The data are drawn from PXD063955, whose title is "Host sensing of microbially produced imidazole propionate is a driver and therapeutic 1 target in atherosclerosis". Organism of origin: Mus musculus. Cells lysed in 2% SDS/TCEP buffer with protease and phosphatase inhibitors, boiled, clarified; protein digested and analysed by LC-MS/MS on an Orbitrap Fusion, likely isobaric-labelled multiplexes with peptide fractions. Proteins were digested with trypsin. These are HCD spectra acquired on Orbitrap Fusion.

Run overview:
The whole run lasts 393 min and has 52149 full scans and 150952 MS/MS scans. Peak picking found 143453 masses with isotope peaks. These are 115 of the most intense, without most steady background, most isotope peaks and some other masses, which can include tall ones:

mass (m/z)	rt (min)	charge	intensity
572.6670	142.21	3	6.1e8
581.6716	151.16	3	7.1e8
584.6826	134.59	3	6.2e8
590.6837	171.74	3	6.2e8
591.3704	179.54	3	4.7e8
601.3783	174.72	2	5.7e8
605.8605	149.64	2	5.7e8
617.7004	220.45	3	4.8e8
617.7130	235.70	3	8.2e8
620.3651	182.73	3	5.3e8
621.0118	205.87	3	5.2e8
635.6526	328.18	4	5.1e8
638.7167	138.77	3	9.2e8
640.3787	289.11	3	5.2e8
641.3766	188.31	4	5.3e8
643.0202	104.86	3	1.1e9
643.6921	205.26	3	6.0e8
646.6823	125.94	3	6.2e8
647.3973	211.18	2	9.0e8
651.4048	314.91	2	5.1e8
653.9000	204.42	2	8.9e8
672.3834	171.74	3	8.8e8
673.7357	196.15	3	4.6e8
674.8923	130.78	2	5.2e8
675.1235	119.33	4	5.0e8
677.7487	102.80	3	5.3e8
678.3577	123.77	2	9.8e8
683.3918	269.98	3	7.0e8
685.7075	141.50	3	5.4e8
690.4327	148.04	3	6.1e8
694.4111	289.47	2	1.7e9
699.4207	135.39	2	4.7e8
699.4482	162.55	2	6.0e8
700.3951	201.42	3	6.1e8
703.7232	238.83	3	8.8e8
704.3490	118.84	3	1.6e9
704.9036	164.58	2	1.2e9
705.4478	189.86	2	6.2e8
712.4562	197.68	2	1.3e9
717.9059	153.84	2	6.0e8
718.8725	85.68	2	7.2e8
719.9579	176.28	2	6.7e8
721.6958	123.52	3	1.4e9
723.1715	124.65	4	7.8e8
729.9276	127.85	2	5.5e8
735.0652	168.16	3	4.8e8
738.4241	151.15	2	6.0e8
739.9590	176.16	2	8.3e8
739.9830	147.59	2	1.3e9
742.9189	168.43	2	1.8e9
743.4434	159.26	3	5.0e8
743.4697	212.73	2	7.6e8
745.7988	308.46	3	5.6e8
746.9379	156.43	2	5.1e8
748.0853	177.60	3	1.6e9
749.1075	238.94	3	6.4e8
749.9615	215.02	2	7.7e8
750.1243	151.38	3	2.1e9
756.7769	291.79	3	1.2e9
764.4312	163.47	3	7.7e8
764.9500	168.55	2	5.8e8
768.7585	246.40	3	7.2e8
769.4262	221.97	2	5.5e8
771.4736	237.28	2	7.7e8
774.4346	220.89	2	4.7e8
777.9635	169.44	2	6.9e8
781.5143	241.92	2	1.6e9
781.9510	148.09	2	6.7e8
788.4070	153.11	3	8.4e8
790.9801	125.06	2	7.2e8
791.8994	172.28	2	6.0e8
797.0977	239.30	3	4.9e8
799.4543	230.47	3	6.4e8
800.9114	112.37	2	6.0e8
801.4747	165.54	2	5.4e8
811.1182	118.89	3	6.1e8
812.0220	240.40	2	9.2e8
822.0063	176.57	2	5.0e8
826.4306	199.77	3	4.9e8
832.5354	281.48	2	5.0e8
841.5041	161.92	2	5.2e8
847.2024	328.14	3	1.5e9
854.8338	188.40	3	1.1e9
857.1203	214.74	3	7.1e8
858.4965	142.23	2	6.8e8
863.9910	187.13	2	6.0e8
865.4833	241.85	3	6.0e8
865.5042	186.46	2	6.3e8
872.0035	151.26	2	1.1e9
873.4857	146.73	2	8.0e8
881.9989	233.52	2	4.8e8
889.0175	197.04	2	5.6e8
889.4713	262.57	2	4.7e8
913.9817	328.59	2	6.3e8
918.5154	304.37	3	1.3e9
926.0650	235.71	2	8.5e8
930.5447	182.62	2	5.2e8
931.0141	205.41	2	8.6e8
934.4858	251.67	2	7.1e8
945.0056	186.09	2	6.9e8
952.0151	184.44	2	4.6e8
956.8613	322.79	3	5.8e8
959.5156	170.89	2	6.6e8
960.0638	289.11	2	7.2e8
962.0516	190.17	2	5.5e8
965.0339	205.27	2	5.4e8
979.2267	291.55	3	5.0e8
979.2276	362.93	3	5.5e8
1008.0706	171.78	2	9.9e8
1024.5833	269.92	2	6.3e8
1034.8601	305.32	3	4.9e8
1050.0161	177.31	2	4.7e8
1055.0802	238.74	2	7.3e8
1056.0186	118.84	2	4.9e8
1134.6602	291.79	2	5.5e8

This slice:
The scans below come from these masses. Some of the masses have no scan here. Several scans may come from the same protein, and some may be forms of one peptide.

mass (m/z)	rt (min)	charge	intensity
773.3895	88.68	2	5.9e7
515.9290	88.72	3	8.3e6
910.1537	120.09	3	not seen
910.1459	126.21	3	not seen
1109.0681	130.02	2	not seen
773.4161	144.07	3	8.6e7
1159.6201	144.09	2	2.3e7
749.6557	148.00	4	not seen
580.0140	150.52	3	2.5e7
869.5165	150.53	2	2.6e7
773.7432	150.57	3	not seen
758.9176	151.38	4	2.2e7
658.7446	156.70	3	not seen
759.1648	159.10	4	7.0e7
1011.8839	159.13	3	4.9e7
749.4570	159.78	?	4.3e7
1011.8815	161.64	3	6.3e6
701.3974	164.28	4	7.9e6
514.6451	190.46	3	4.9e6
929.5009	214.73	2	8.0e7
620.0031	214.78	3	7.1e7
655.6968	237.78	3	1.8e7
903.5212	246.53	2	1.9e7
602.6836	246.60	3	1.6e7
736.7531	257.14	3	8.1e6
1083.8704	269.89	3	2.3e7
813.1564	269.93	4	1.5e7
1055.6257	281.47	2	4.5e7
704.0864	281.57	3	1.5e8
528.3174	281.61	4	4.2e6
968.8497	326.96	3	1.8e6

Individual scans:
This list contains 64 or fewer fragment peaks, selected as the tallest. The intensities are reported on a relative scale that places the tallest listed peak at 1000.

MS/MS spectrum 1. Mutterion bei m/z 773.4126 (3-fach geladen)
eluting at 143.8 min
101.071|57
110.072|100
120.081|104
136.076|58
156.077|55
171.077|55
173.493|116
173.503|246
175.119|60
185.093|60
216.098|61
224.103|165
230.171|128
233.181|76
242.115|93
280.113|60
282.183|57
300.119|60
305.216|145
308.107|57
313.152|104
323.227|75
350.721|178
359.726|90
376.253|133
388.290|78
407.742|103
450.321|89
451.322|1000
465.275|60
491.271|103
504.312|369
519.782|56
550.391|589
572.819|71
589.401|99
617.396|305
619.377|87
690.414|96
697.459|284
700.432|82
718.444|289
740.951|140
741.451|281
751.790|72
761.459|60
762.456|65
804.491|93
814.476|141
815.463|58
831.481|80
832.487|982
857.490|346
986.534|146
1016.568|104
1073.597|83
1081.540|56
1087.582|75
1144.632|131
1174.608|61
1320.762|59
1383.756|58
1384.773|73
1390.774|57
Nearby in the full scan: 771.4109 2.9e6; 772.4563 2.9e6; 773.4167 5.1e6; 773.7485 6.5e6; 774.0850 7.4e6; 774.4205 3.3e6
Peak labels: 451.322: y1 +K[TMTpro], 550.391: y2 +V, 697.459: y3 +F, 857.490: y4 +C[Carbamidomethyl], 986.534: y5 +E, 1087.582: y6 +T, 1174.608: y7 +S, 376.253: b1 +[TMTpro]-A, 504.312: b2 +Q, 617.396: b3 +I, 718.444: b4 +T, 832.487: b5 +N, 1016.568: b7 +PS, 1073.597: b8 +G, 1144.632: b9 +A, 700.432: b4-H2O, 814.476: b5-H2O, 815.463: b5-NH3, 589.401: a3, 804.491: a5, 185.093: internal PS, 216.098: internal TN, 224.103: internal PSG-H2O, 242.115: internal PSG, 280.113: internal C[Carbamidomethyl]F-CO, 308.107: internal C[Carbamidomethyl]F, 313.152: internal TNP, 101.071: Imm-Q, 120.081: Imm-F, 305.216: cleaved tag
Interpretation: [TMTpro]-AQITNPSGASTEC[Carbamidomethyl]FVK[TMTpro], 0.99
From: Filamin-B (Flnb, Q80X90)

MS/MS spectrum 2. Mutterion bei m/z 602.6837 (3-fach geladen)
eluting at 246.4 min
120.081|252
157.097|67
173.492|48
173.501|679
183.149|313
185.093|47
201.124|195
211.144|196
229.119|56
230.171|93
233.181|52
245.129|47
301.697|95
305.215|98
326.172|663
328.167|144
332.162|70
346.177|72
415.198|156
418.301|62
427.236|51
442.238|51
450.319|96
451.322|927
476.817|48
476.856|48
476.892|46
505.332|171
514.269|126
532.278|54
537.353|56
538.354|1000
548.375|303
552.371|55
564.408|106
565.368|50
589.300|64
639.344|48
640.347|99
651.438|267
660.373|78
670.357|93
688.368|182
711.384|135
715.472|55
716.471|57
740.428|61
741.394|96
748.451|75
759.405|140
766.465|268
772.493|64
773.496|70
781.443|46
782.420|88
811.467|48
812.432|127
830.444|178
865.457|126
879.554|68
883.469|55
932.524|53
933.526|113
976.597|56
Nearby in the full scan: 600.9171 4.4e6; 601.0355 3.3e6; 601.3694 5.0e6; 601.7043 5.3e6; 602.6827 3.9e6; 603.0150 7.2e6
Peak labels: 451.322: y1 +K[TMTpro], 538.354: y2 +S, 651.438: y3 +L, 766.465: y4 +D, 879.554: y5 +L, 976.597: y6 +P, 185.093: b2 +SP, 332.162: b3 +F, 532.278: b5 +TV, 589.300: b6 +G, 688.368: b7 +V, 759.405: b8 +A, 830.444: b9 +A, 748.451: y4-H2O, 415.198: b4-H2O, 514.269: b5-H2O, 670.357: b7-H2O, 741.394: b8-H2O, 812.432: b9-H2O, 157.097: a2, 660.373: a7, 183.149: internal PL-CO, 201.124: internal TV, 211.144: internal PL, 229.119: internal LD, 245.129: internal PF, 326.172: internal PLD, 328.167: internal PFT-H2O, 346.177: internal PFT, 120.081: Imm-F, 305.215: cleaved tag
Interpretation: SPFTVGVAAPLDLSK[TMTpro], 0.99
From: Filamin-B (Flnb, Q80X90)

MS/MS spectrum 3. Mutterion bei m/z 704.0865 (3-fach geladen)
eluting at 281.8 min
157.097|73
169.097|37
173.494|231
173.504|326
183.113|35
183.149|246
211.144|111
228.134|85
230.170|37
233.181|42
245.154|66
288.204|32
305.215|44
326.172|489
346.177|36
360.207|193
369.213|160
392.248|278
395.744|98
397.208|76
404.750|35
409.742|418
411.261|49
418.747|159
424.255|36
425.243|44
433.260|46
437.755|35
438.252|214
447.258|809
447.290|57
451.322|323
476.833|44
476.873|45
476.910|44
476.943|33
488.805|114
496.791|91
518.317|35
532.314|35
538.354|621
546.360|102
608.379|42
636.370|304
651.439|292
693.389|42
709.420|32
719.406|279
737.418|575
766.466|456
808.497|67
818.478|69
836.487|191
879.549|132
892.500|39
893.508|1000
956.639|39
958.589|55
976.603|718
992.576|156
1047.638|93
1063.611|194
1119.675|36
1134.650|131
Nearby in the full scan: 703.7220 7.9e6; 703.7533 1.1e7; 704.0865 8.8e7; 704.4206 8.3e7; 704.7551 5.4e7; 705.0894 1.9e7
Compared with scan 2, this peptide measures about 304.21 Da heavier. Recurring here: that scan's y1, y2, y3, y4, y5 and y6. Shifted by that mass: scan 2's b3 to 636.370, b5 to 836.487, b6 to 893.508, b7 to 992.576, b8 to 1063.611.
Peak labels: 451.322: y1 +K[TMTpro], 538.354: y2 +S, 651.439: y3 +L, 766.466: y4 +D, 879.549: y5 +L, 976.603: y6 +P, 488.805: y6^2+, 1047.638: y7 +A, 392.248: b1 +[TMTpro]-S, 636.370: b3 +PF, 737.418: b4 +T, 836.487: b5 +V, 893.508: b6 +G, 992.576: b7 +V, 1063.611: b8 +A, 1134.650: b9 +A, 958.589: y6-H2O, 719.406: b4-H2O, 818.478: b5-H2O, 608.379: a3, 709.420: a4, 808.497: a5, 157.097: internal VG, 169.097: internal AP, 183.149: internal PL-CO, 211.144: internal PL, 228.134: internal GVA, 326.172: internal PLD, 346.177: internal PFT, 397.208: internal APLD, 305.215: cleaved tag
Interpretation: [TMTpro]-SPFTVGVAAPLDLSK[TMTpro], 0.99
From: Filamin-B (Flnb, Q80X90)

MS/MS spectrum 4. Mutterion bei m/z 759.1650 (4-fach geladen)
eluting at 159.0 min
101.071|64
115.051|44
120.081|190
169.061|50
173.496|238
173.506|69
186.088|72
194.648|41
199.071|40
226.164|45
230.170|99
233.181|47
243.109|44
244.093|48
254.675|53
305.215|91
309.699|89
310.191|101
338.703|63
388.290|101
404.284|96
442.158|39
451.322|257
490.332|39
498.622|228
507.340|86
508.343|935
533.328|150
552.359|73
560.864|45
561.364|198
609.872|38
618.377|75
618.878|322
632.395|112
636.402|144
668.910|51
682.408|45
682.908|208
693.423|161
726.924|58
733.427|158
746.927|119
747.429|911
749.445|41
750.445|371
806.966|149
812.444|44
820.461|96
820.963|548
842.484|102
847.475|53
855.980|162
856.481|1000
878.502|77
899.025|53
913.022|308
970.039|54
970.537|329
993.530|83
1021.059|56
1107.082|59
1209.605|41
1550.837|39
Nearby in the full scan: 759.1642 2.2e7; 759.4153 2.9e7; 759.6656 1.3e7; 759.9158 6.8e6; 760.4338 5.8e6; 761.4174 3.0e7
Peak labels: 451.322: y1 +K[TMTpro], 226.164: y1^2+, 508.343: y2 +G, 254.675: y2^2+, 636.402: y3 +Q, 693.423: y4 +G, 750.445: y5 +G, 878.502: y7 +GA, 993.530: y8 +N[Deamidated], 1209.605: y10 +DT, 404.284: b1 +[TMTpro]-V, 533.328: b2 +E, 632.395: b3 +V, 561.364: b5^2+ +GK[TMTpro], 618.878: b6^2+ +D, 682.908: b7^2+ +Q, 747.429: b8^2+ +E, 820.963: b9^2+ +F, 856.481: b10^2+ +A, 913.022: b11^2+ +I, 970.537: b12^2+ +D, 1021.059: b13^2+ +T, 1107.082: b15^2+ +N[Deamidated]G, 490.332: y2-H2O, 310.191: y3-NH3^2+, 338.703: y4-NH3^2+, 552.359: b5-H2O^2+, 609.872: b6-H2O^2+, 812.444: b9-NH3^2+, 847.475: b10-H2O^2+, 115.051: internal GG, 186.088: internal GQ, 243.109: internal GGQ, 244.093: internal DQ, 101.071: Imm-Q, 120.081: Imm-F, 305.215: cleaved tag
Interpretation: [TMTpro]-VEVGK[TMTpro]DQEFAIDTN[Deamidated]GAGGQGK[TMTpro], 0.99
From: Filamin-B (Flnb, Q80X90)

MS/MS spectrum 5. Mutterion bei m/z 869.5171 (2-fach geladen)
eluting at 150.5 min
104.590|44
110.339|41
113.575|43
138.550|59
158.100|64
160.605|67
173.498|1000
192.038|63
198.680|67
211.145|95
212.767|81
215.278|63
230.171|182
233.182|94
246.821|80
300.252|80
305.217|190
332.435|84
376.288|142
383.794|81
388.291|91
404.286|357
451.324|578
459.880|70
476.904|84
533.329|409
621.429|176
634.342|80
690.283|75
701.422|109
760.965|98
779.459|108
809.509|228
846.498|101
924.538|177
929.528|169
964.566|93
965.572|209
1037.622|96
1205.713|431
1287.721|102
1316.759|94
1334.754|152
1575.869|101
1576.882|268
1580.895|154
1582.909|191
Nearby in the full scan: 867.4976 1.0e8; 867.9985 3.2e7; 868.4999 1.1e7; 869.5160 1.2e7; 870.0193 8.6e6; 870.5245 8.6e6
Peak labels: 451.324: y1 +K[TMTpro], 621.429: y3 +GI, 809.509: y5 +TS, 924.538: y6 +D, 1037.622: y7 +I, 1205.713: y9 +PA, 1334.754: y10 +E, 404.286: b1 +[TMTpro]-V, 533.329: b2 +E, 701.422: b4 +PA, 929.528: b6 +ID, 1287.721: b10, 376.288: a1, 305.217: cleaved tag
Interpretation: [TMTpro]-VEPAIDTSGIK[TMTpro], 0.99
From: Filamin-B (Flnb, Q80X90)

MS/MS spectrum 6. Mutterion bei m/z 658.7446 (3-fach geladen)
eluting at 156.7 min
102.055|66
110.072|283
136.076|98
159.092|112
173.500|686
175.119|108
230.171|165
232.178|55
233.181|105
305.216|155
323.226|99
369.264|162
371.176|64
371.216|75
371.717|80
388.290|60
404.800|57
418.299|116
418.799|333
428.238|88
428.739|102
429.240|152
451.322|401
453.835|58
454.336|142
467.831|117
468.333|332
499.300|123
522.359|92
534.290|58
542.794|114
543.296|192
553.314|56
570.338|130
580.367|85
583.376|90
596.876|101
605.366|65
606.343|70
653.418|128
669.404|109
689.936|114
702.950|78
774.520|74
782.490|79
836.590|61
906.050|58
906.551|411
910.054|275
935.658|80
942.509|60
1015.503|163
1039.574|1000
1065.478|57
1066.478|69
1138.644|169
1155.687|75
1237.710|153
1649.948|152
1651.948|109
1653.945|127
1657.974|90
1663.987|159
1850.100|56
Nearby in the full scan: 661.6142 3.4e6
Peak labels: 175.119: y1 +R, 499.300: y5, 570.338: y6 +A, 669.404: y7 +V, 782.490: y8 +L, 942.509: y9 +C[Carbamidomethyl], 1039.574: y10 +P, 1138.644: y11 +V, 1237.710: y12 +V, 369.264: b1^2+ +[TMTpro]-K[TMTpro], 836.590: b2 +V, 418.799: b2^2+, 935.658: b3 +V, 468.333: b3^2+, 596.876: b5^2+ +PC[Carbamidomethyl], 653.418: b6^2+ +L, 702.950: b7^2+ +V, 553.314: y6-NH3, 371.176: internal PC[Carbamidomethyl]L, 305.216: cleaved tag
Interpretation: [TMTpro]-K[TMTpro]VVPC[Carbamidomethyl]LVAPVAGR, 0.99
From: Filamin-B (Flnb, Q80X90)

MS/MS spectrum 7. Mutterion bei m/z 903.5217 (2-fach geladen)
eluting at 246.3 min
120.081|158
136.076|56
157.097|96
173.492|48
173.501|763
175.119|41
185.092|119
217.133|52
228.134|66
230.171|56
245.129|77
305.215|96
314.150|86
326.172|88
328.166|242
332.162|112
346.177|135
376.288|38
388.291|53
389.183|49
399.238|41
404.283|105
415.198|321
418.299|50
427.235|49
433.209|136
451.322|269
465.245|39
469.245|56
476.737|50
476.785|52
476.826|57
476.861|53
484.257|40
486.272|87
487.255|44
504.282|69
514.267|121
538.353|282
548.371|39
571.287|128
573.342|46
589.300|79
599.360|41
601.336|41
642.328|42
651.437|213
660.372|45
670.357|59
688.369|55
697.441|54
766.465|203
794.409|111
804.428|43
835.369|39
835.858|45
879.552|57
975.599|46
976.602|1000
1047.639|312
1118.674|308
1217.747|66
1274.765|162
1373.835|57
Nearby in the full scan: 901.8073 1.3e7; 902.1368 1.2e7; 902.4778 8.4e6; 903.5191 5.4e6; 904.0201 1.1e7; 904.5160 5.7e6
Same neutral mass as scan 2, at another charge and at about the same time. The peaks in common include that scan's b6, b7, y1, y2, y3, y4, y5 and y6.
Peak labels: 451.322: y1 +K[TMTpro], 538.353: y2 +S, 651.437: y3 +L, 766.465: y4 +D, 879.552: y5 +L, 976.602: y6 +P, 1047.639: y7 +A, 1118.674: y8 +A, 1217.747: y9 +V, 1274.765: y10 +G, 1373.835: y11 +V, 185.092: b2 +SP, 332.162: b3 +F, 433.209: b4 +T, 589.300: b6 +VG, 688.369: b7 +V, 314.150: b3-H2O, 415.198: b4-H2O, 514.267: b5-H2O, 571.287: b6-H2O, 670.357: b7-H2O, 157.097: a2, 660.372: a7, 217.133: internal PF-CO, 228.134: internal GVA, 245.129: internal PF, 326.172: internal PLD, 328.166: internal PFT-H2O, 346.177: internal PFT, 601.336: internal PFTVGV, 120.081: Imm-F, 305.215: cleaved tag
Interpretation: SPFTVGVAAPLDLSK[TMTpro], 0.99
From: Filamin-B (Flnb, Q80X90)

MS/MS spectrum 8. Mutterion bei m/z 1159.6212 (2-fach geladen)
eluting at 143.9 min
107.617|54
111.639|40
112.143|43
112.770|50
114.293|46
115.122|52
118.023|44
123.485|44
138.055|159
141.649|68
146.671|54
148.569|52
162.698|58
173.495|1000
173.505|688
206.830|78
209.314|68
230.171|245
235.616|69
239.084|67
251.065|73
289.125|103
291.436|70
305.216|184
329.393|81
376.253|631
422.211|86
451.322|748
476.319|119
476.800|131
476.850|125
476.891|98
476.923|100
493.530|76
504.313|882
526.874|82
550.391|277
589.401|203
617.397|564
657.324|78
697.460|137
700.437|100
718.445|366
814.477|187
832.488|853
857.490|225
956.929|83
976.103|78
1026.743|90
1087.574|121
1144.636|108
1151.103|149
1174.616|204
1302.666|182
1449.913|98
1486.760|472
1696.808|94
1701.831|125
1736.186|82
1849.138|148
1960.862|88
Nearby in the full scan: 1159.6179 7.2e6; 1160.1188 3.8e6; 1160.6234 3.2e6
The same neutral mass as scan 1, in a different charge state and at about the same time. Shared peaks include that scan's b5, b9, y1, y2, y3, y4, y6 and y7.
Peak labels: 451.322: y1 +K[TMTpro], 550.391: y2 +V, 697.460: y3 +F, 857.490: y4 +C[Carbamidomethyl], 1087.574: y6 +TE, 1174.616: y7 +S, 1302.666: y9 +GA, 1486.760: y11 +PS, 376.253: b1 +[TMTpro]-A, 504.313: b2 +Q, 617.397: b3 +I, 718.445: b4 +T, 832.488: b5 +N, 1144.636: b9, 700.437: b4-H2O, 814.477: b5-H2O, 476.319: a2, 589.401: a3, 1151.103: prec-NH3^2+, 305.216: cleaved tag
Interpretation: [TMTpro]-AQITNPSGASTEC[Carbamidomethyl]FVK[TMTpro], 0.99
From: Filamin-B (Flnb, Q80X90)

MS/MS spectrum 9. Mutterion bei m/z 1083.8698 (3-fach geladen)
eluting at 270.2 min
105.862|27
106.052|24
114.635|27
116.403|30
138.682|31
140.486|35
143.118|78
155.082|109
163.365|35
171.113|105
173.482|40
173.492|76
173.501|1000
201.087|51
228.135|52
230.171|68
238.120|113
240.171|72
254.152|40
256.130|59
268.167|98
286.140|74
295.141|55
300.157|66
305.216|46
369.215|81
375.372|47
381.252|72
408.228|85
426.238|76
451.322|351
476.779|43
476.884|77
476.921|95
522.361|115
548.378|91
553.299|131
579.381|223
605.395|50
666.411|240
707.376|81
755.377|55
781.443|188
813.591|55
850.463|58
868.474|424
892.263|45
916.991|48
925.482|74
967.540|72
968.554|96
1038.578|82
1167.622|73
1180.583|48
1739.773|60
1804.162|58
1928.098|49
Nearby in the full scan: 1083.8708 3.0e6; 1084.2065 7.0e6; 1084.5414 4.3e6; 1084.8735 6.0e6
Peak labels: 451.322: y1 +K[TMTpro], 522.361: y2 +A, 579.381: y3 +G, 666.411: y4 +S, 781.443: y5 +D, 868.474: y6 +S, 967.540: y7 +V, 1038.578: y8 +A, 1167.622: y9 +E, 286.140: b3 +VGE, 553.299: b6 +PGI, 925.482: b9 +LC[Carbamidomethyl]V, 850.463: y6-H2O, 238.120: internal PGT-H2O, 256.130: internal PGT, 268.167: internal PGI, 300.157: internal GLE, 369.215: internal PGTL, 381.252: internal PGIL, 426.238: internal PGTLG, 305.216: cleaved tag
Interpretation: VGEPGILC[Carbamidomethyl]VDC[Carbamidomethyl]SEAGPGTLGLEAVSDSGAK[TMTpro], 0.90
From: Filamin-B (Flnb, Q80X90)

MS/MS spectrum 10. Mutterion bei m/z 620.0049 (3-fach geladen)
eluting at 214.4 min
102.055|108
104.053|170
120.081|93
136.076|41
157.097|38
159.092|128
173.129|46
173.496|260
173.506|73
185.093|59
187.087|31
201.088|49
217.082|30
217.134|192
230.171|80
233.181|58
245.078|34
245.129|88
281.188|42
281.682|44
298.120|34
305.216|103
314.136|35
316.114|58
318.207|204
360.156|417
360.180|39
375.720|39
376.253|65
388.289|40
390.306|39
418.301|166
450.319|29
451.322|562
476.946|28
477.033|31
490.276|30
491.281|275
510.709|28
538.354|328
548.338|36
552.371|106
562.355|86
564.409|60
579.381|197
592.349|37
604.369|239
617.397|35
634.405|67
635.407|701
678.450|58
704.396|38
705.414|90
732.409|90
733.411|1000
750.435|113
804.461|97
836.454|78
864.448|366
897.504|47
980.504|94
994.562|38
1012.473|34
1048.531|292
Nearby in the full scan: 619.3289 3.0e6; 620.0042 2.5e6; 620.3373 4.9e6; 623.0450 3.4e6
Peak labels: 451.322: y1 +K[TMTpro], 538.354: y2 +S, 635.407: y3 +P, 318.207: y3^2+, 750.435: y4 +D, 375.720: y4^2+, 897.504: y5 +F, 994.562: y6 +P, 376.253: b1 +[TMTpro]-A, 491.281: b2 +D, 604.369: b3 +I, 733.411: b4 +E, 864.448: b5 +M, 617.397: y3-H2O, 705.414: a4, 836.454: a5, 157.097: internal PS-CO, 185.093: internal PS, 217.134: internal PF-CO, 245.129: internal PF, 360.156: internal PFD, 102.055: Imm-E, 104.053: Imm-M, 120.081: Imm-F, 305.216: cleaved tag
Interpretation: [TMTpro]-ADIEMPFDPSK[TMTpro], 0.99
From: Filamin-B (Flnb, Q80X90)

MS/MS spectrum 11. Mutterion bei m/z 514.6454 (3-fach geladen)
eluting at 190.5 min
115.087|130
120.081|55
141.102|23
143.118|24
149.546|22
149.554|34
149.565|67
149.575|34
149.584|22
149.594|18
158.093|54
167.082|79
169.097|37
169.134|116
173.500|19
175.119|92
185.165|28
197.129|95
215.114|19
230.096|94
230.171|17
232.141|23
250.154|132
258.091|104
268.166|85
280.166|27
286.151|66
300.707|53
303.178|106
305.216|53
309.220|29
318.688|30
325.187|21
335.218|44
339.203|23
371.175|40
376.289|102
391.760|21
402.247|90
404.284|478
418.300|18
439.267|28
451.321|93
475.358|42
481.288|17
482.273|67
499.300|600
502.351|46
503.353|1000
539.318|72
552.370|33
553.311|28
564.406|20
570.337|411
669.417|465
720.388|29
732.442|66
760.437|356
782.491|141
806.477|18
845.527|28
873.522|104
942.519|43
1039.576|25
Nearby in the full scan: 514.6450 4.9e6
Relative to scan 6, this peptide measures about 432.30 Da lighter. Shared peaks include that scan's y1, y5, y6, y8, y9 and y10. Shifted by that mass: that scan's b2 to 404.284 (b1 here), b3 to 503.353 (b2 here).
Peak labels: 175.119: y1 +R, 232.141: y2 +G, 303.178: y3 +A, 402.247: y4 +V, 499.300: y5 +P, 250.154: y5^2+, 570.337: y6 +A, 782.491: y8 +LV, 942.519: y9 +C[Carbamidomethyl], 1039.576: y10 +P, 404.284: b1 +[TMTpro]-V, 503.353: b2 +V, 760.437: b4 +PC[Carbamidomethyl], 873.522: b5 +L, 158.093: y1-NH3, 215.114: y2-NH3, 286.151: y3-NH3, 482.273: y5-NH3, 553.311: y6-NH3, 376.289: a1, 475.358: a2, 732.442: a4, 845.527: a5, 141.102: internal AP-CO, 169.097: internal AP, 169.134: internal VP-CO, 197.129: internal VP, 230.096: internal PC[Carbamidomethyl]-CO, 258.091: internal PC[Carbamidomethyl], 268.166: internal VAP, 325.187: internal PVAG, 339.203: internal APVA, 371.175: internal PC[Carbamidomethyl]L, 305.216: cleaved tag
Interpretation: [TMTpro]-VVPC[Carbamidomethyl]LVAPVAGR, 0.99
From: Filamin-B (Flnb, Q80X90)

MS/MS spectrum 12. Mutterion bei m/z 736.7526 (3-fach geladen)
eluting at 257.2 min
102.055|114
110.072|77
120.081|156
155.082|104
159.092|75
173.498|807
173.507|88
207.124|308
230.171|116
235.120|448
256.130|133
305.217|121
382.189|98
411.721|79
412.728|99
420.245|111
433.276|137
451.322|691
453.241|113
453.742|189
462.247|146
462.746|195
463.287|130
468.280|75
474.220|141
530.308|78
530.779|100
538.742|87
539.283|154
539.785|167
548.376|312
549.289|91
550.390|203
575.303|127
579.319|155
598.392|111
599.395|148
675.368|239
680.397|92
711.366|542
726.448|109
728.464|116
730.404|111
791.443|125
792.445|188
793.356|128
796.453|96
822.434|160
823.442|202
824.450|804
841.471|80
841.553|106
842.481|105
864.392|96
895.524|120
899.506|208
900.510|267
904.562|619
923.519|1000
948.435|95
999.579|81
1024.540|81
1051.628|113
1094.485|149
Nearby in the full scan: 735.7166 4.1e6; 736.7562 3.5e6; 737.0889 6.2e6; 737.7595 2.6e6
Peak labels: 451.322: y1 +K[TMTpro], 550.390: y2 +V, 904.562: y5 +PAW, 1051.628: y6 +F, 842.481: y12^2+, 468.280: b1 +[TMTpro]-Y, 711.366: b4 +GGE, 824.450: b5 +L, 923.519: b6 +V, 579.319: b8^2+ +PH, 796.453: a5, 895.524: a6, 382.189: internal PHF, 102.055: Imm-E, 110.072: Imm-H, 120.081: Imm-F, 159.092: Imm-W, 305.217: cleaved tag
Interpretation: [TMTpro]-YGGELVPHFPAWVK[TMTpro], 0.99
From: Filamin-B (Flnb, Q80X90)
Likely interfering peptide: [TMTpro]-SAPDFTATAVVDGAFK[TMTpro] [z=3] - 463.287: b2, 598.392: y2, 675.368: b4, 726.448: y4, 822.434: b5, 841.471: y5

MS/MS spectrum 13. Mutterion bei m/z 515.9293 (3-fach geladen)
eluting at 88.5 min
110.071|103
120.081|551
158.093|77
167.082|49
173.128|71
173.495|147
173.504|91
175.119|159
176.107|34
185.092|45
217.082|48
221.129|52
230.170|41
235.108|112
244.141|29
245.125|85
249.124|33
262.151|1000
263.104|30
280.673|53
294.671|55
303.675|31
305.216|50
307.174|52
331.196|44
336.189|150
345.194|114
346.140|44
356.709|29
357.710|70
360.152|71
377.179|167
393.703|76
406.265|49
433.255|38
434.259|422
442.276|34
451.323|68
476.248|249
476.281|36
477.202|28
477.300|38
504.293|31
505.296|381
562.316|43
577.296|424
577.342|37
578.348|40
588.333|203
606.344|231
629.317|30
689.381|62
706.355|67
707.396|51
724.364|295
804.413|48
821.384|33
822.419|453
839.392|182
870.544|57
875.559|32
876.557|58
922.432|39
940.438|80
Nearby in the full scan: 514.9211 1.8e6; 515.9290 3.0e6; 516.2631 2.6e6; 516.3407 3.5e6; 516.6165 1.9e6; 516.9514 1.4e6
Peak labels: 175.119: y1 +R, 262.151: y2 +S, 377.179: y3 +D, 476.248: y4 +V, 577.296: y5 +T, 724.364: y6 +F, 839.392: y7 +D, 940.438: y8 +T, 434.259: b1 +[TMTpro]-E, 505.296: b2 +A, 606.344: b3 +T, 707.396: b4 +T, 822.419: b5 +D, 158.093: y1-NH3, 244.141: y2-H2O, 245.125: y2-NH3, 360.152: y3-NH3, 706.355: y6-H2O, 821.384: y7-H2O, 922.432: y8-H2O, 588.333: b3-H2O, 689.381: b4-H2O, 804.413: b5-H2O, 406.265: a1, 477.300: a2, 578.348: a3, 217.082: internal TD, 221.129: internal FT-CO, 235.108: internal DF-CO, 249.124: internal FT, 263.104: internal DF, 120.081: Imm-F, 305.216: cleaved tag
Interpretation: [TMTpro]-EATTDFTVDSR, 0.99
From: Filamin-B (Flnb, Q80X90)

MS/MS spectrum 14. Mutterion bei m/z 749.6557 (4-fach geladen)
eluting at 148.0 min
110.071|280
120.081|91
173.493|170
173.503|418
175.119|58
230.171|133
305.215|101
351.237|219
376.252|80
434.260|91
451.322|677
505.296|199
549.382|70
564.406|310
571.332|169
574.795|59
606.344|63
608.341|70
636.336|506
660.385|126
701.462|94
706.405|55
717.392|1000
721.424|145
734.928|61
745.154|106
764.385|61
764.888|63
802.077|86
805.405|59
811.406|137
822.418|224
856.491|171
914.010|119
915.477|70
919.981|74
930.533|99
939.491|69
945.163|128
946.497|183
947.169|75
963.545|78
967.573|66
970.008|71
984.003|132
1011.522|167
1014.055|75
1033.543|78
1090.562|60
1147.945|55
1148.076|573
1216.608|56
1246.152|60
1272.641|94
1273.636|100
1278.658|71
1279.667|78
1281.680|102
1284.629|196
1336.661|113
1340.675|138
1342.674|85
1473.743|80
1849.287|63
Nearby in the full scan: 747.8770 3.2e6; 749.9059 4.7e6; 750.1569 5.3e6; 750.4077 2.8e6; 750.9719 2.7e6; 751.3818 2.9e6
Relative to scan 13, the neutral mass is about 1449.83 Da heavier. Recurring here: scan 13's b1, b2, b3 and b5.
Peak labels: 451.322: y1 +K[TMTpro], 564.406: y2 +I, 701.462: y3 +H, 351.237: y3^2+, 930.533: y6 +GGD, 734.928: y11^2+, 856.491: y13^2+ +SR, 571.332: y13^3+, 914.010: y14^2+ +D, 963.545: y15^2+ +V, 1014.055: y16^2+ +T, 1246.152: y20^2+, 1281.680: y21^2+ +A, 434.260: b1 +[TMTpro]-E, 505.296: b2 +A, 606.344: b3 +T, 822.418: b5 +TD, 1284.629: b9, 764.385: b11^2+ +SR, 919.981: b14^2+ +PLT, 984.003: b15^2+ +Q, 1033.543: b16^2+ +V, 1090.562: b18^2+ +GG, 1148.076: b19^2+ +D, 1216.608: b20^2+ +H, 811.406: b20^3+, 745.154: prec-H2O^4+, 110.071: Imm-H, 120.081: Imm-F, 305.215: cleaved tag, 764.888: b11^2+ 13C
Interpretation: [TMTpro]-EATTDFTVDSRPLTQVGGDHIK[TMTpro], 0.99
From: Filamin-B (Flnb, Q80X90)

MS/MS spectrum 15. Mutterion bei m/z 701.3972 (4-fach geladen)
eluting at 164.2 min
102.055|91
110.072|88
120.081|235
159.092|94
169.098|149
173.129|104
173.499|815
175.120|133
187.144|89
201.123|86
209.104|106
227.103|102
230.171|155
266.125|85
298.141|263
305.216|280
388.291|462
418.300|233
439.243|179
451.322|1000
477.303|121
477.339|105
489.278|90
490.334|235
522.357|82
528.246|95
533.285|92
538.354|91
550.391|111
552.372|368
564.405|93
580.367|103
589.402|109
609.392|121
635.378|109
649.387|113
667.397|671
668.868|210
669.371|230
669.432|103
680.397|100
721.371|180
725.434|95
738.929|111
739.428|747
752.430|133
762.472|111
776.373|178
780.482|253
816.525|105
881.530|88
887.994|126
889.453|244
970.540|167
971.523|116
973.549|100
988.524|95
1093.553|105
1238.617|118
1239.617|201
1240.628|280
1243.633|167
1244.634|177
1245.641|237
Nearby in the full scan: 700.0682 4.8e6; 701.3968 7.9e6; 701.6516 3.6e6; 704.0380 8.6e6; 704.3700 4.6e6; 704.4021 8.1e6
Peak labels: 451.322: y1 +K[TMTpro], 552.372: y2 +T, 667.397: y3 +D, 780.482: y4 +I, 881.530: y5 +T, 209.104: b2 +AH, 266.125: b3 +G, 533.285: b6 +PGL, 776.373: b9 +EGG, 889.453: b10 +L, 988.524: b11 +V, 739.428: b13^2+ +GK[TMTpro], 887.994: b16^2+ +PAE, 649.387: y3-H2O, 762.472: y4-H2O, 298.141: internal PAE, 589.402: internal VGK[TMTpro], 102.055: Imm-E, 110.072: Imm-H, 120.081: Imm-F, 305.216: cleaved tag
Interpretation: AHGPGLEGGLVGK[TMTpro]PAEFTIDTK[TMTpro], 0.99
From: Filamin-B (Flnb, Q80X90)

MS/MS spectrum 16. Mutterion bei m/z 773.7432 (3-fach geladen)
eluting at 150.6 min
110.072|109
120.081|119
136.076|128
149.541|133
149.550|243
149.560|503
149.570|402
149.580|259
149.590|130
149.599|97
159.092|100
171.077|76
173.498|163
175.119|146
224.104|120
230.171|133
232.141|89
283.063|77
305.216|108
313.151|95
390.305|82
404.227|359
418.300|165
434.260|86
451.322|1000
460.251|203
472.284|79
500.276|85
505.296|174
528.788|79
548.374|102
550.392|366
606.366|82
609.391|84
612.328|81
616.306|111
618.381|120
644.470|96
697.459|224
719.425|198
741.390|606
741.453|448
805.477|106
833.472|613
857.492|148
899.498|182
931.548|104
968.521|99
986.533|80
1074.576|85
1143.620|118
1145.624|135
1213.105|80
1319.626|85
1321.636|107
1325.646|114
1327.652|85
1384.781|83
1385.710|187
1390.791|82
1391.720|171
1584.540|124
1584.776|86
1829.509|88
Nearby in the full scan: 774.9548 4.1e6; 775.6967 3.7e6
Compared with scan 8, the neutral mass is about 0.98 Da heavier. The peaks in common include scan 8's y1, y2, y3 and y4. Moved by the same mass: that scan's b2 to 505.296, b3 to 618.381, b4 to 719.425, b5 to 833.472, b9 to 1145.624.
Peak labels: 451.322: y1 +K[TMTpro], 550.392: y2 +V, 697.459: y3 +F, 857.492: y4 +C[Carbamidomethyl], 986.533: y5 +E, 505.296: b2 +[TMTpro]-AQ[Deamidated], 618.381: b3 +I, 719.425: b4 +T, 833.472: b5 +N, 1074.576: b8 +PSG, 1145.624: b9 +A, 968.521: y5-H2O, 805.477: a5, 313.151: internal TNP, 120.081: Imm-F, 305.216: cleaved tag
Interpretation: [TMTpro]-AQ[Deamidated]ITNPSGASTEC[Carbamidomethyl]FVK[TMTpro], 0.98
From: Filamin-B (Flnb, Q80X90)

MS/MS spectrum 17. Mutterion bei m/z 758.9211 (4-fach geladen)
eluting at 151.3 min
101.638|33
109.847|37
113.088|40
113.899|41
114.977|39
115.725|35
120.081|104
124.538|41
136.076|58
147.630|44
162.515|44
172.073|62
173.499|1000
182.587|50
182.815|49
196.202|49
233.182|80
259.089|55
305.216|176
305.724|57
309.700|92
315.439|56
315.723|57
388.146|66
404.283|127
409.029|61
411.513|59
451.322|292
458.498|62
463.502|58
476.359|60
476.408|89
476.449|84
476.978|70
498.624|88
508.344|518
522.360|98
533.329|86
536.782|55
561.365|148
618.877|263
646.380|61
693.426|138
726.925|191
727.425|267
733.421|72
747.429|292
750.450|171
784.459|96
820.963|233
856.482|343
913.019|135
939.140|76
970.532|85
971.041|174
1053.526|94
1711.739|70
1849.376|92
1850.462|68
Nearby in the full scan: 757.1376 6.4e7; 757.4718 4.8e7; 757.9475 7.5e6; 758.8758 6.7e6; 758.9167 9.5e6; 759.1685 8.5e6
Against scan 4, this peptide measures about 0.98 Da lighter. The peaks in common include that scan's b9^2+, b10^2+, b11^2+, b12^2+, y1, y2, y4 and y5.
Peak labels: 451.322: y1 +K[TMTpro], 508.344: y2 +G, 693.426: y4 +GQ, 750.450: y5 +G, 404.283: b1 +[TMTpro]-V, 533.329: b2 +E, 561.365: b5^2+ +VGK[TMTpro], 618.877: b6^2+ +D, 747.429: b8^2+ +QE, 820.963: b9^2+ +F, 856.482: b10^2+ +A, 913.019: b11^2+ +I, 970.532: b12^2+ +D, 733.421: y5-NH3, 172.073: internal NG, 388.146: internal DTNG, 120.081: Imm-F, 305.216: cleaved tag, 971.041: b12^2+ 13C
Interpretation: [TMTpro]-VEVGK[TMTpro]DQEFAIDTNGAGGQGK[TMTpro], 0.99
From: Filamin-B (Flnb, Q80X90)

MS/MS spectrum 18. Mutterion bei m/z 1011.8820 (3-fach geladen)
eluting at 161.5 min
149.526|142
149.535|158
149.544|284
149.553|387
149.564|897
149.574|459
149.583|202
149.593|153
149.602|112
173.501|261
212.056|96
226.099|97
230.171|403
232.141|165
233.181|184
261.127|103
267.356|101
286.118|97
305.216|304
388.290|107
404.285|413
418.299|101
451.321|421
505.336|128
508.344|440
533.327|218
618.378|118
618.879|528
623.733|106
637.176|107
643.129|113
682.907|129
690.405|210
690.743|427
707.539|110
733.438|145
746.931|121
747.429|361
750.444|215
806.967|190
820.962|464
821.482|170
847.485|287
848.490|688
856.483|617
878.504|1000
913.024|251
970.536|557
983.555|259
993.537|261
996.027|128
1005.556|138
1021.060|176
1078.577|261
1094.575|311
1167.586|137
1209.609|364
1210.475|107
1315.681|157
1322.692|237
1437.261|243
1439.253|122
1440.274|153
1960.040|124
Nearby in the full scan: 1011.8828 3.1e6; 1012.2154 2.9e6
Same neutral mass as scan 4, in a different charge state, but 2 min later. Recurring here: that scan's b12^2+, b13^2+, y1, y2, y5, y7, y8 and y10.
Peak labels: 451.321: y1 +K[TMTpro], 508.344: y2 +G, 750.444: y5 +GGQ, 821.482: y6 +A, 878.504: y7 +G, 993.537: y8 +N[Deamidated], 1094.575: y9 +T, 1209.609: y10 +D, 1322.692: y11 +I, 1315.681: y20^2+, 404.285: b1 +[TMTpro]-V, 533.327: b2 +E, 618.879: b6^2+, 682.907: b7^2+ +Q, 747.429: b8^2+ +E, 820.962: b9^2+ +F, 856.483: b10^2+ +A, 913.024: b11^2+ +I, 970.536: b12^2+ +D, 1021.060: b13^2+ +T, 1078.577: b14^2+ +N[Deamidated], 505.336: a2, 305.216: cleaved tag
Interpretation: [TMTpro]-VEVGK[TMTpro]DQEFAIDTN[Deamidated]GAGGQGK[TMTpro], 0.99
From: Filamin-B (Flnb, Q80X90)

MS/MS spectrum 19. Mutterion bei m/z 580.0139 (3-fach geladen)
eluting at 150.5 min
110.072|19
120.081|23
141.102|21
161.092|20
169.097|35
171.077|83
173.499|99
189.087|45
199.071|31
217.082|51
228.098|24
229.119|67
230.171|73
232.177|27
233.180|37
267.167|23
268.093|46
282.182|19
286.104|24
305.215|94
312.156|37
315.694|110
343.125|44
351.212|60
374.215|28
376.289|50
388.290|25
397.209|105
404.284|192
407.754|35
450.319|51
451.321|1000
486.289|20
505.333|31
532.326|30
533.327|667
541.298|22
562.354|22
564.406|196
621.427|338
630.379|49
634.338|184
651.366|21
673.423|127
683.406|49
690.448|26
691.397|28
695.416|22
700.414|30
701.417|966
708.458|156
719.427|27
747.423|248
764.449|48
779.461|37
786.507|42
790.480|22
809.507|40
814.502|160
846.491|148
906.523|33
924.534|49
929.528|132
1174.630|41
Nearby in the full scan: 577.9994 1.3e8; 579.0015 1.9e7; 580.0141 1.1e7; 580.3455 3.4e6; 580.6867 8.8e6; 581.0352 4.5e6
Same neutral mass as scan 5, at another charge and at about the same time. Shared peaks include scan 5's b1, b2, b4, b6, y1, y3, y5 and y6.
Peak labels: 451.321: y1 +K[TMTpro], 564.406: y2 +I, 621.427: y3 +G, 708.458: y4 +S, 809.507: y5 +T, 924.534: y6 +D, 404.284: b1 +[TMTpro]-V, 533.327: b2 +E, 630.379: b3 +P, 701.417: b4 +A, 814.502: b5 +I, 929.528: b6 +D, 1174.630: b9 +TSG, 690.448: y4-H2O, 906.523: y6-H2O, 683.406: b4-H2O, 376.289: a1, 505.333: a2, 673.423: a4, 786.507: a5, 141.102: internal PA-CO, 161.092: internal TS-CO, 169.097: internal PA, 171.077: internal TS-H2O, 189.087: internal TS, 199.071: internal DT-H2O, 217.082: internal DT, 229.119: internal ID, 282.182: internal PAI, 397.209: internal PAID, 305.215: cleaved tag
Interpretation: [TMTpro]-VEPAIDTSGIK[TMTpro], 0.99
From: Filamin-B (Flnb, Q80X90)

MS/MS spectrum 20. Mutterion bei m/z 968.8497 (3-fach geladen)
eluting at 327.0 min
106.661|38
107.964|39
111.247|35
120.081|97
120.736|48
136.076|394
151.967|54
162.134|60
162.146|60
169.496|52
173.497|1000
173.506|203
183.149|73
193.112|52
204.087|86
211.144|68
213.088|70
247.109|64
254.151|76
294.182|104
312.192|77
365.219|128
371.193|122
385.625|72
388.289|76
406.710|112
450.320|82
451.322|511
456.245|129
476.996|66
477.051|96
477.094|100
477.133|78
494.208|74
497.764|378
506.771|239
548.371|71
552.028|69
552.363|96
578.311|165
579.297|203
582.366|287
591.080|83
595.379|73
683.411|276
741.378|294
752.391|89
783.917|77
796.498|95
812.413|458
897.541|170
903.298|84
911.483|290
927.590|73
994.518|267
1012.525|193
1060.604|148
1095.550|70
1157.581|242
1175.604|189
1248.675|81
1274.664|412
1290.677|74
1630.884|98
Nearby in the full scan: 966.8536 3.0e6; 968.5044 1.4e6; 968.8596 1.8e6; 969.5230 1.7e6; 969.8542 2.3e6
Peak labels: 451.322: y1 +K[TMTpro], 582.366: y2 +M, 683.411: y3 +T, 796.498: y4 +L, 897.541: y5 +T, 1060.604: y6 +Y, 1248.675: y8 +GM, 1630.884: y12, 578.311: b3 +[TMTpro]-DGT, 741.378: b4 +Y, 812.413: b5 +A, 911.483: b6 +V, 1012.525: b7 +T, 1175.604: b8 +Y, 1274.664: b9 +V, 994.518: b7-H2O, 1157.581: b8-H2O, 183.149: internal PL-CO, 211.144: internal PL, 294.182: internal PLT-H2O, 312.192: internal PLT, 136.076: Imm-Y
Interpretation: [TMTpro]-DGTYAVTYVPLTAGMYTLTMK[TMTpro], 0.99
From: Filamin-B (Flnb, Q80X90)

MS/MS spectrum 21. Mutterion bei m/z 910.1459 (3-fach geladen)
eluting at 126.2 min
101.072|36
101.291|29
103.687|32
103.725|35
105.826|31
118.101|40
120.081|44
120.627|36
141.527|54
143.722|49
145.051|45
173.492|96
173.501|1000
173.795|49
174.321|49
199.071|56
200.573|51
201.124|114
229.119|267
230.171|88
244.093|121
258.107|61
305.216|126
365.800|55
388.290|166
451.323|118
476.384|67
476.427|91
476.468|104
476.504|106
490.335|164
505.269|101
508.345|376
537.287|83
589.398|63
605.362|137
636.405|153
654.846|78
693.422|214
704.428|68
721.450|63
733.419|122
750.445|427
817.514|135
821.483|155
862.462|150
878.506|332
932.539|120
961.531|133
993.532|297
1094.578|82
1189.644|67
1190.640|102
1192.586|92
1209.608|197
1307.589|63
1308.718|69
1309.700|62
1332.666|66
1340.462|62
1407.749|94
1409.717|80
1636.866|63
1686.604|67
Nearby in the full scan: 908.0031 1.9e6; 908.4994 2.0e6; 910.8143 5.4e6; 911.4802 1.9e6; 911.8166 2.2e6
Relative to scan 17, this peptide measures about 304.24 Da lighter. Recurring here: that scan's y1, y2, y4 and y5.
Peak labels: 451.323: y1 +K[TMTpro], 508.345: y2 +G, 636.405: y3 +Q, 693.422: y4 +G, 750.445: y5 +G, 821.483: y6 +A, 878.506: y7 +G, 229.119: b2 +VE, 817.514: b5 +VGK[TMTpro], 932.539: b6 +D, 1189.644: b8 +QE, 1407.749: b10 +FA, 490.335: y2-H2O, 733.419: y5-NH3, 201.124: a2, 589.398: internal VGK[TMTpro], 605.362: internal GK[TMTpro]D, 704.428: internal VGK[TMTpro]D, 101.072: Imm-Q, 120.081: Imm-F, 305.216: cleaved tag
Interpretation: VEVGK[TMTpro]DQEFAIDTNGAGGQGK[TMTpro], 0.90
From: Filamin-B (Flnb, Q80X90)

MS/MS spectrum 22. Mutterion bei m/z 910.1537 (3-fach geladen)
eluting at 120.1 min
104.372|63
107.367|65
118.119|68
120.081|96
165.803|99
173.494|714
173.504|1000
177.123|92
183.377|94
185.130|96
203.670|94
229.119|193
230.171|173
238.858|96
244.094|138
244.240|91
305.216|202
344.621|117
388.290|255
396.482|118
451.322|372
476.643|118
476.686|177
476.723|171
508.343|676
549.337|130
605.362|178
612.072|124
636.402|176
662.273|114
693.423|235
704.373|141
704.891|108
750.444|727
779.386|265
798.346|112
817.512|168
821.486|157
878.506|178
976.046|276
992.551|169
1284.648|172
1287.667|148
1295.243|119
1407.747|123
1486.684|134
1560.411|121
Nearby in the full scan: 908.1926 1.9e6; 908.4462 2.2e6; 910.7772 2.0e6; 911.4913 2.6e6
The same precursor as scan 21, but 6 min earlier. Recurring here: scan 21's b10, y1, y2, y3, y4, y5, y6 and y7.
Peak labels: 451.322: y1 +K[TMTpro], 508.343: y2 +G, 636.402: y3 +Q, 693.423: y4 +G, 750.444: y5 +G, 821.486: y6 +A, 878.506: y7 +G, 992.551: y8 +N, 229.119: b2 +VE, 817.512: b5 +VGK[TMTpro], 1407.747: b10, 704.373: b10^2+, 605.362: internal GK[TMTpro]D, 120.081: Imm-F, 305.216: cleaved tag
Interpretation: VEVGK[TMTpro]DQEFAIDTNGAGGQGK[TMTpro], 0.99
From: Filamin-B (Flnb, Q80X90)

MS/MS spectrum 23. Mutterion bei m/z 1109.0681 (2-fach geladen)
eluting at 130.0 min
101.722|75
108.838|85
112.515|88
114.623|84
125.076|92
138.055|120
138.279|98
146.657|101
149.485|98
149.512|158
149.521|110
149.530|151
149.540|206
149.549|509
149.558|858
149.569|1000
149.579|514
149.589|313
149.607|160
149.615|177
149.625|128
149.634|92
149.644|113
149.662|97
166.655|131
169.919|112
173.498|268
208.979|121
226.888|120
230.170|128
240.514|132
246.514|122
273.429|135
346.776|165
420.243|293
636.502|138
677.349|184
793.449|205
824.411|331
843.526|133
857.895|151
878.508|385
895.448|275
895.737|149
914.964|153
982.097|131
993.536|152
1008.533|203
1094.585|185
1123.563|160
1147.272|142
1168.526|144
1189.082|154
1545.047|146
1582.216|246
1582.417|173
Relative to scan 18, this peptide measures about 816.50 Da lighter. The peaks in common include scan 18's y7, y8 and y9.
Peak labels: 878.508: y7, 993.536: y8 +N[Deamidated], 1094.585: y9 +T, 420.243: b1 +[TMTpro]-D, 677.349: b3 +QE, 824.411: b4 +F, 895.448: b5 +A, 1008.533: b6 +I, 1123.563: b7 +D
Interpretation: [TMTpro]-DQEFAIDTN[Deamidated]GAGGQGK[TMTpro], 0.70
From: Filamin-B (Flnb, Q80X90), if the peptide is right

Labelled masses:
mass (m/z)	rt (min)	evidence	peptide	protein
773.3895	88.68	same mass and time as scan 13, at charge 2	[TMTpro]-EATTDFTVDSR	Flnb
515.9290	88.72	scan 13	[TMTpro]-EATTDFTVDSR	Flnb
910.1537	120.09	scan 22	VEVGK[TMTpro]DQEFAIDTNGAGGQGK[TMTpro]	Flnb
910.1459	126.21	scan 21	VEVGK[TMTpro]DQEFAIDTNGAGGQGK[TMTpro]	Flnb
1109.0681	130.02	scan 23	[TMTpro]-DQEFAIDTN[Deamidated]GAGGQGK[TMTpro] (uncertain)	Flnb, if the peptide is right
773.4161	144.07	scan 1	[TMTpro]-AQITNPSGASTEC[Carbamidomethyl]FVK[TMTpro]	Flnb
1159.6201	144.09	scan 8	[TMTpro]-AQITNPSGASTEC[Carbamidomethyl]FVK[TMTpro]	Flnb
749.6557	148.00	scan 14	[TMTpro]-EATTDFTVDSRPLTQVGGDHIK[TMTpro]	Flnb
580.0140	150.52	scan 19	[TMTpro]-VEPAIDTSGIK[TMTpro]	Flnb
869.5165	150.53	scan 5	[TMTpro]-VEPAIDTSGIK[TMTpro]	Flnb
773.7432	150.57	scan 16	[TMTpro]-AQ[Deamidated]ITNPSGASTEC[Carbamidomethyl]FVK[TMTpro]	Flnb
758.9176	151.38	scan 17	[TMTpro]-VEVGK[TMTpro]DQEFAIDTNGAGGQGK[TMTpro]	Flnb
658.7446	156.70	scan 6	[TMTpro]-K[TMTpro]VVPC[Carbamidomethyl]LVAPVAGR	Flnb
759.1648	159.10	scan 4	[TMTpro]-VEVGK[TMTpro]DQEFAIDTN[Deamidated]GAGGQGK[TMTpro]	Flnb
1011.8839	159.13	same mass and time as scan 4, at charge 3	[TMTpro]-VEVGK[TMTpro]DQEFAIDTN[Deamidated]GAGGQGK[TMTpro]	Flnb
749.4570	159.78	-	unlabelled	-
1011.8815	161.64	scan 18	[TMTpro]-VEVGK[TMTpro]DQEFAIDTN[Deamidated]GAGGQGK[TMTpro]	Flnb
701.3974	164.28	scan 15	AHGPGLEGGLVGK[TMTpro]PAEFTIDTK[TMTpro]	Flnb
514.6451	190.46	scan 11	[TMTpro]-VVPC[Carbamidomethyl]LVAPVAGR	Flnb
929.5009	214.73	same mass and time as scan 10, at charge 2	[TMTpro]-ADIEMPFDPSK[TMTpro]	Flnb
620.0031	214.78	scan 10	[TMTpro]-ADIEMPFDPSK[TMTpro]	Flnb
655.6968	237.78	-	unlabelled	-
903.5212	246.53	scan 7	SPFTVGVAAPLDLSK[TMTpro]	Flnb
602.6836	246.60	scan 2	SPFTVGVAAPLDLSK[TMTpro]	Flnb
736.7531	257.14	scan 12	[TMTpro]-YGGELVPHFPAWVK[TMTpro]	Flnb
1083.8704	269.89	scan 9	VGEPGILC[Carbamidomethyl]VDC[Carbamidomethyl]SEAGPGTLGLEAVSDSGAK[TMTpro]	Flnb
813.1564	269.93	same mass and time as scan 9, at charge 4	VGEPGILC[Carbamidomethyl]VDC[Carbamidomethyl]SEAGPGTLGLEAVSDSGAK[TMTpro]	Flnb
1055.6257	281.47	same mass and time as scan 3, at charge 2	[TMTpro]-SPFTVGVAAPLDLSK[TMTpro]	Flnb
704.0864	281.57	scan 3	[TMTpro]-SPFTVGVAAPLDLSK[TMTpro]	Flnb
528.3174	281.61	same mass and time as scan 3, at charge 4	[TMTpro]-SPFTVGVAAPLDLSK[TMTpro]	Flnb
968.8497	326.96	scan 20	[TMTpro]-DGTYAVTYVPLTAGMYTLTMK[TMTpro]	Flnb

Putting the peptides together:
- Scans 1, 2, 3, 4, 5, 6, 7, 8, 9, 10, 11, 12, 13, 14, 15, 16, 17, 18, 19, 20, 21 and 22: 13 peptides of Filamin-B (Flnb, Q80X90). These scans cover residues 932-946, 956-976, 987-999, 1045-1066, 1125-1135, 1148-1177, 1187-1232 and 1246-1283 of its 2602 residues. Scan 23 may belong here too.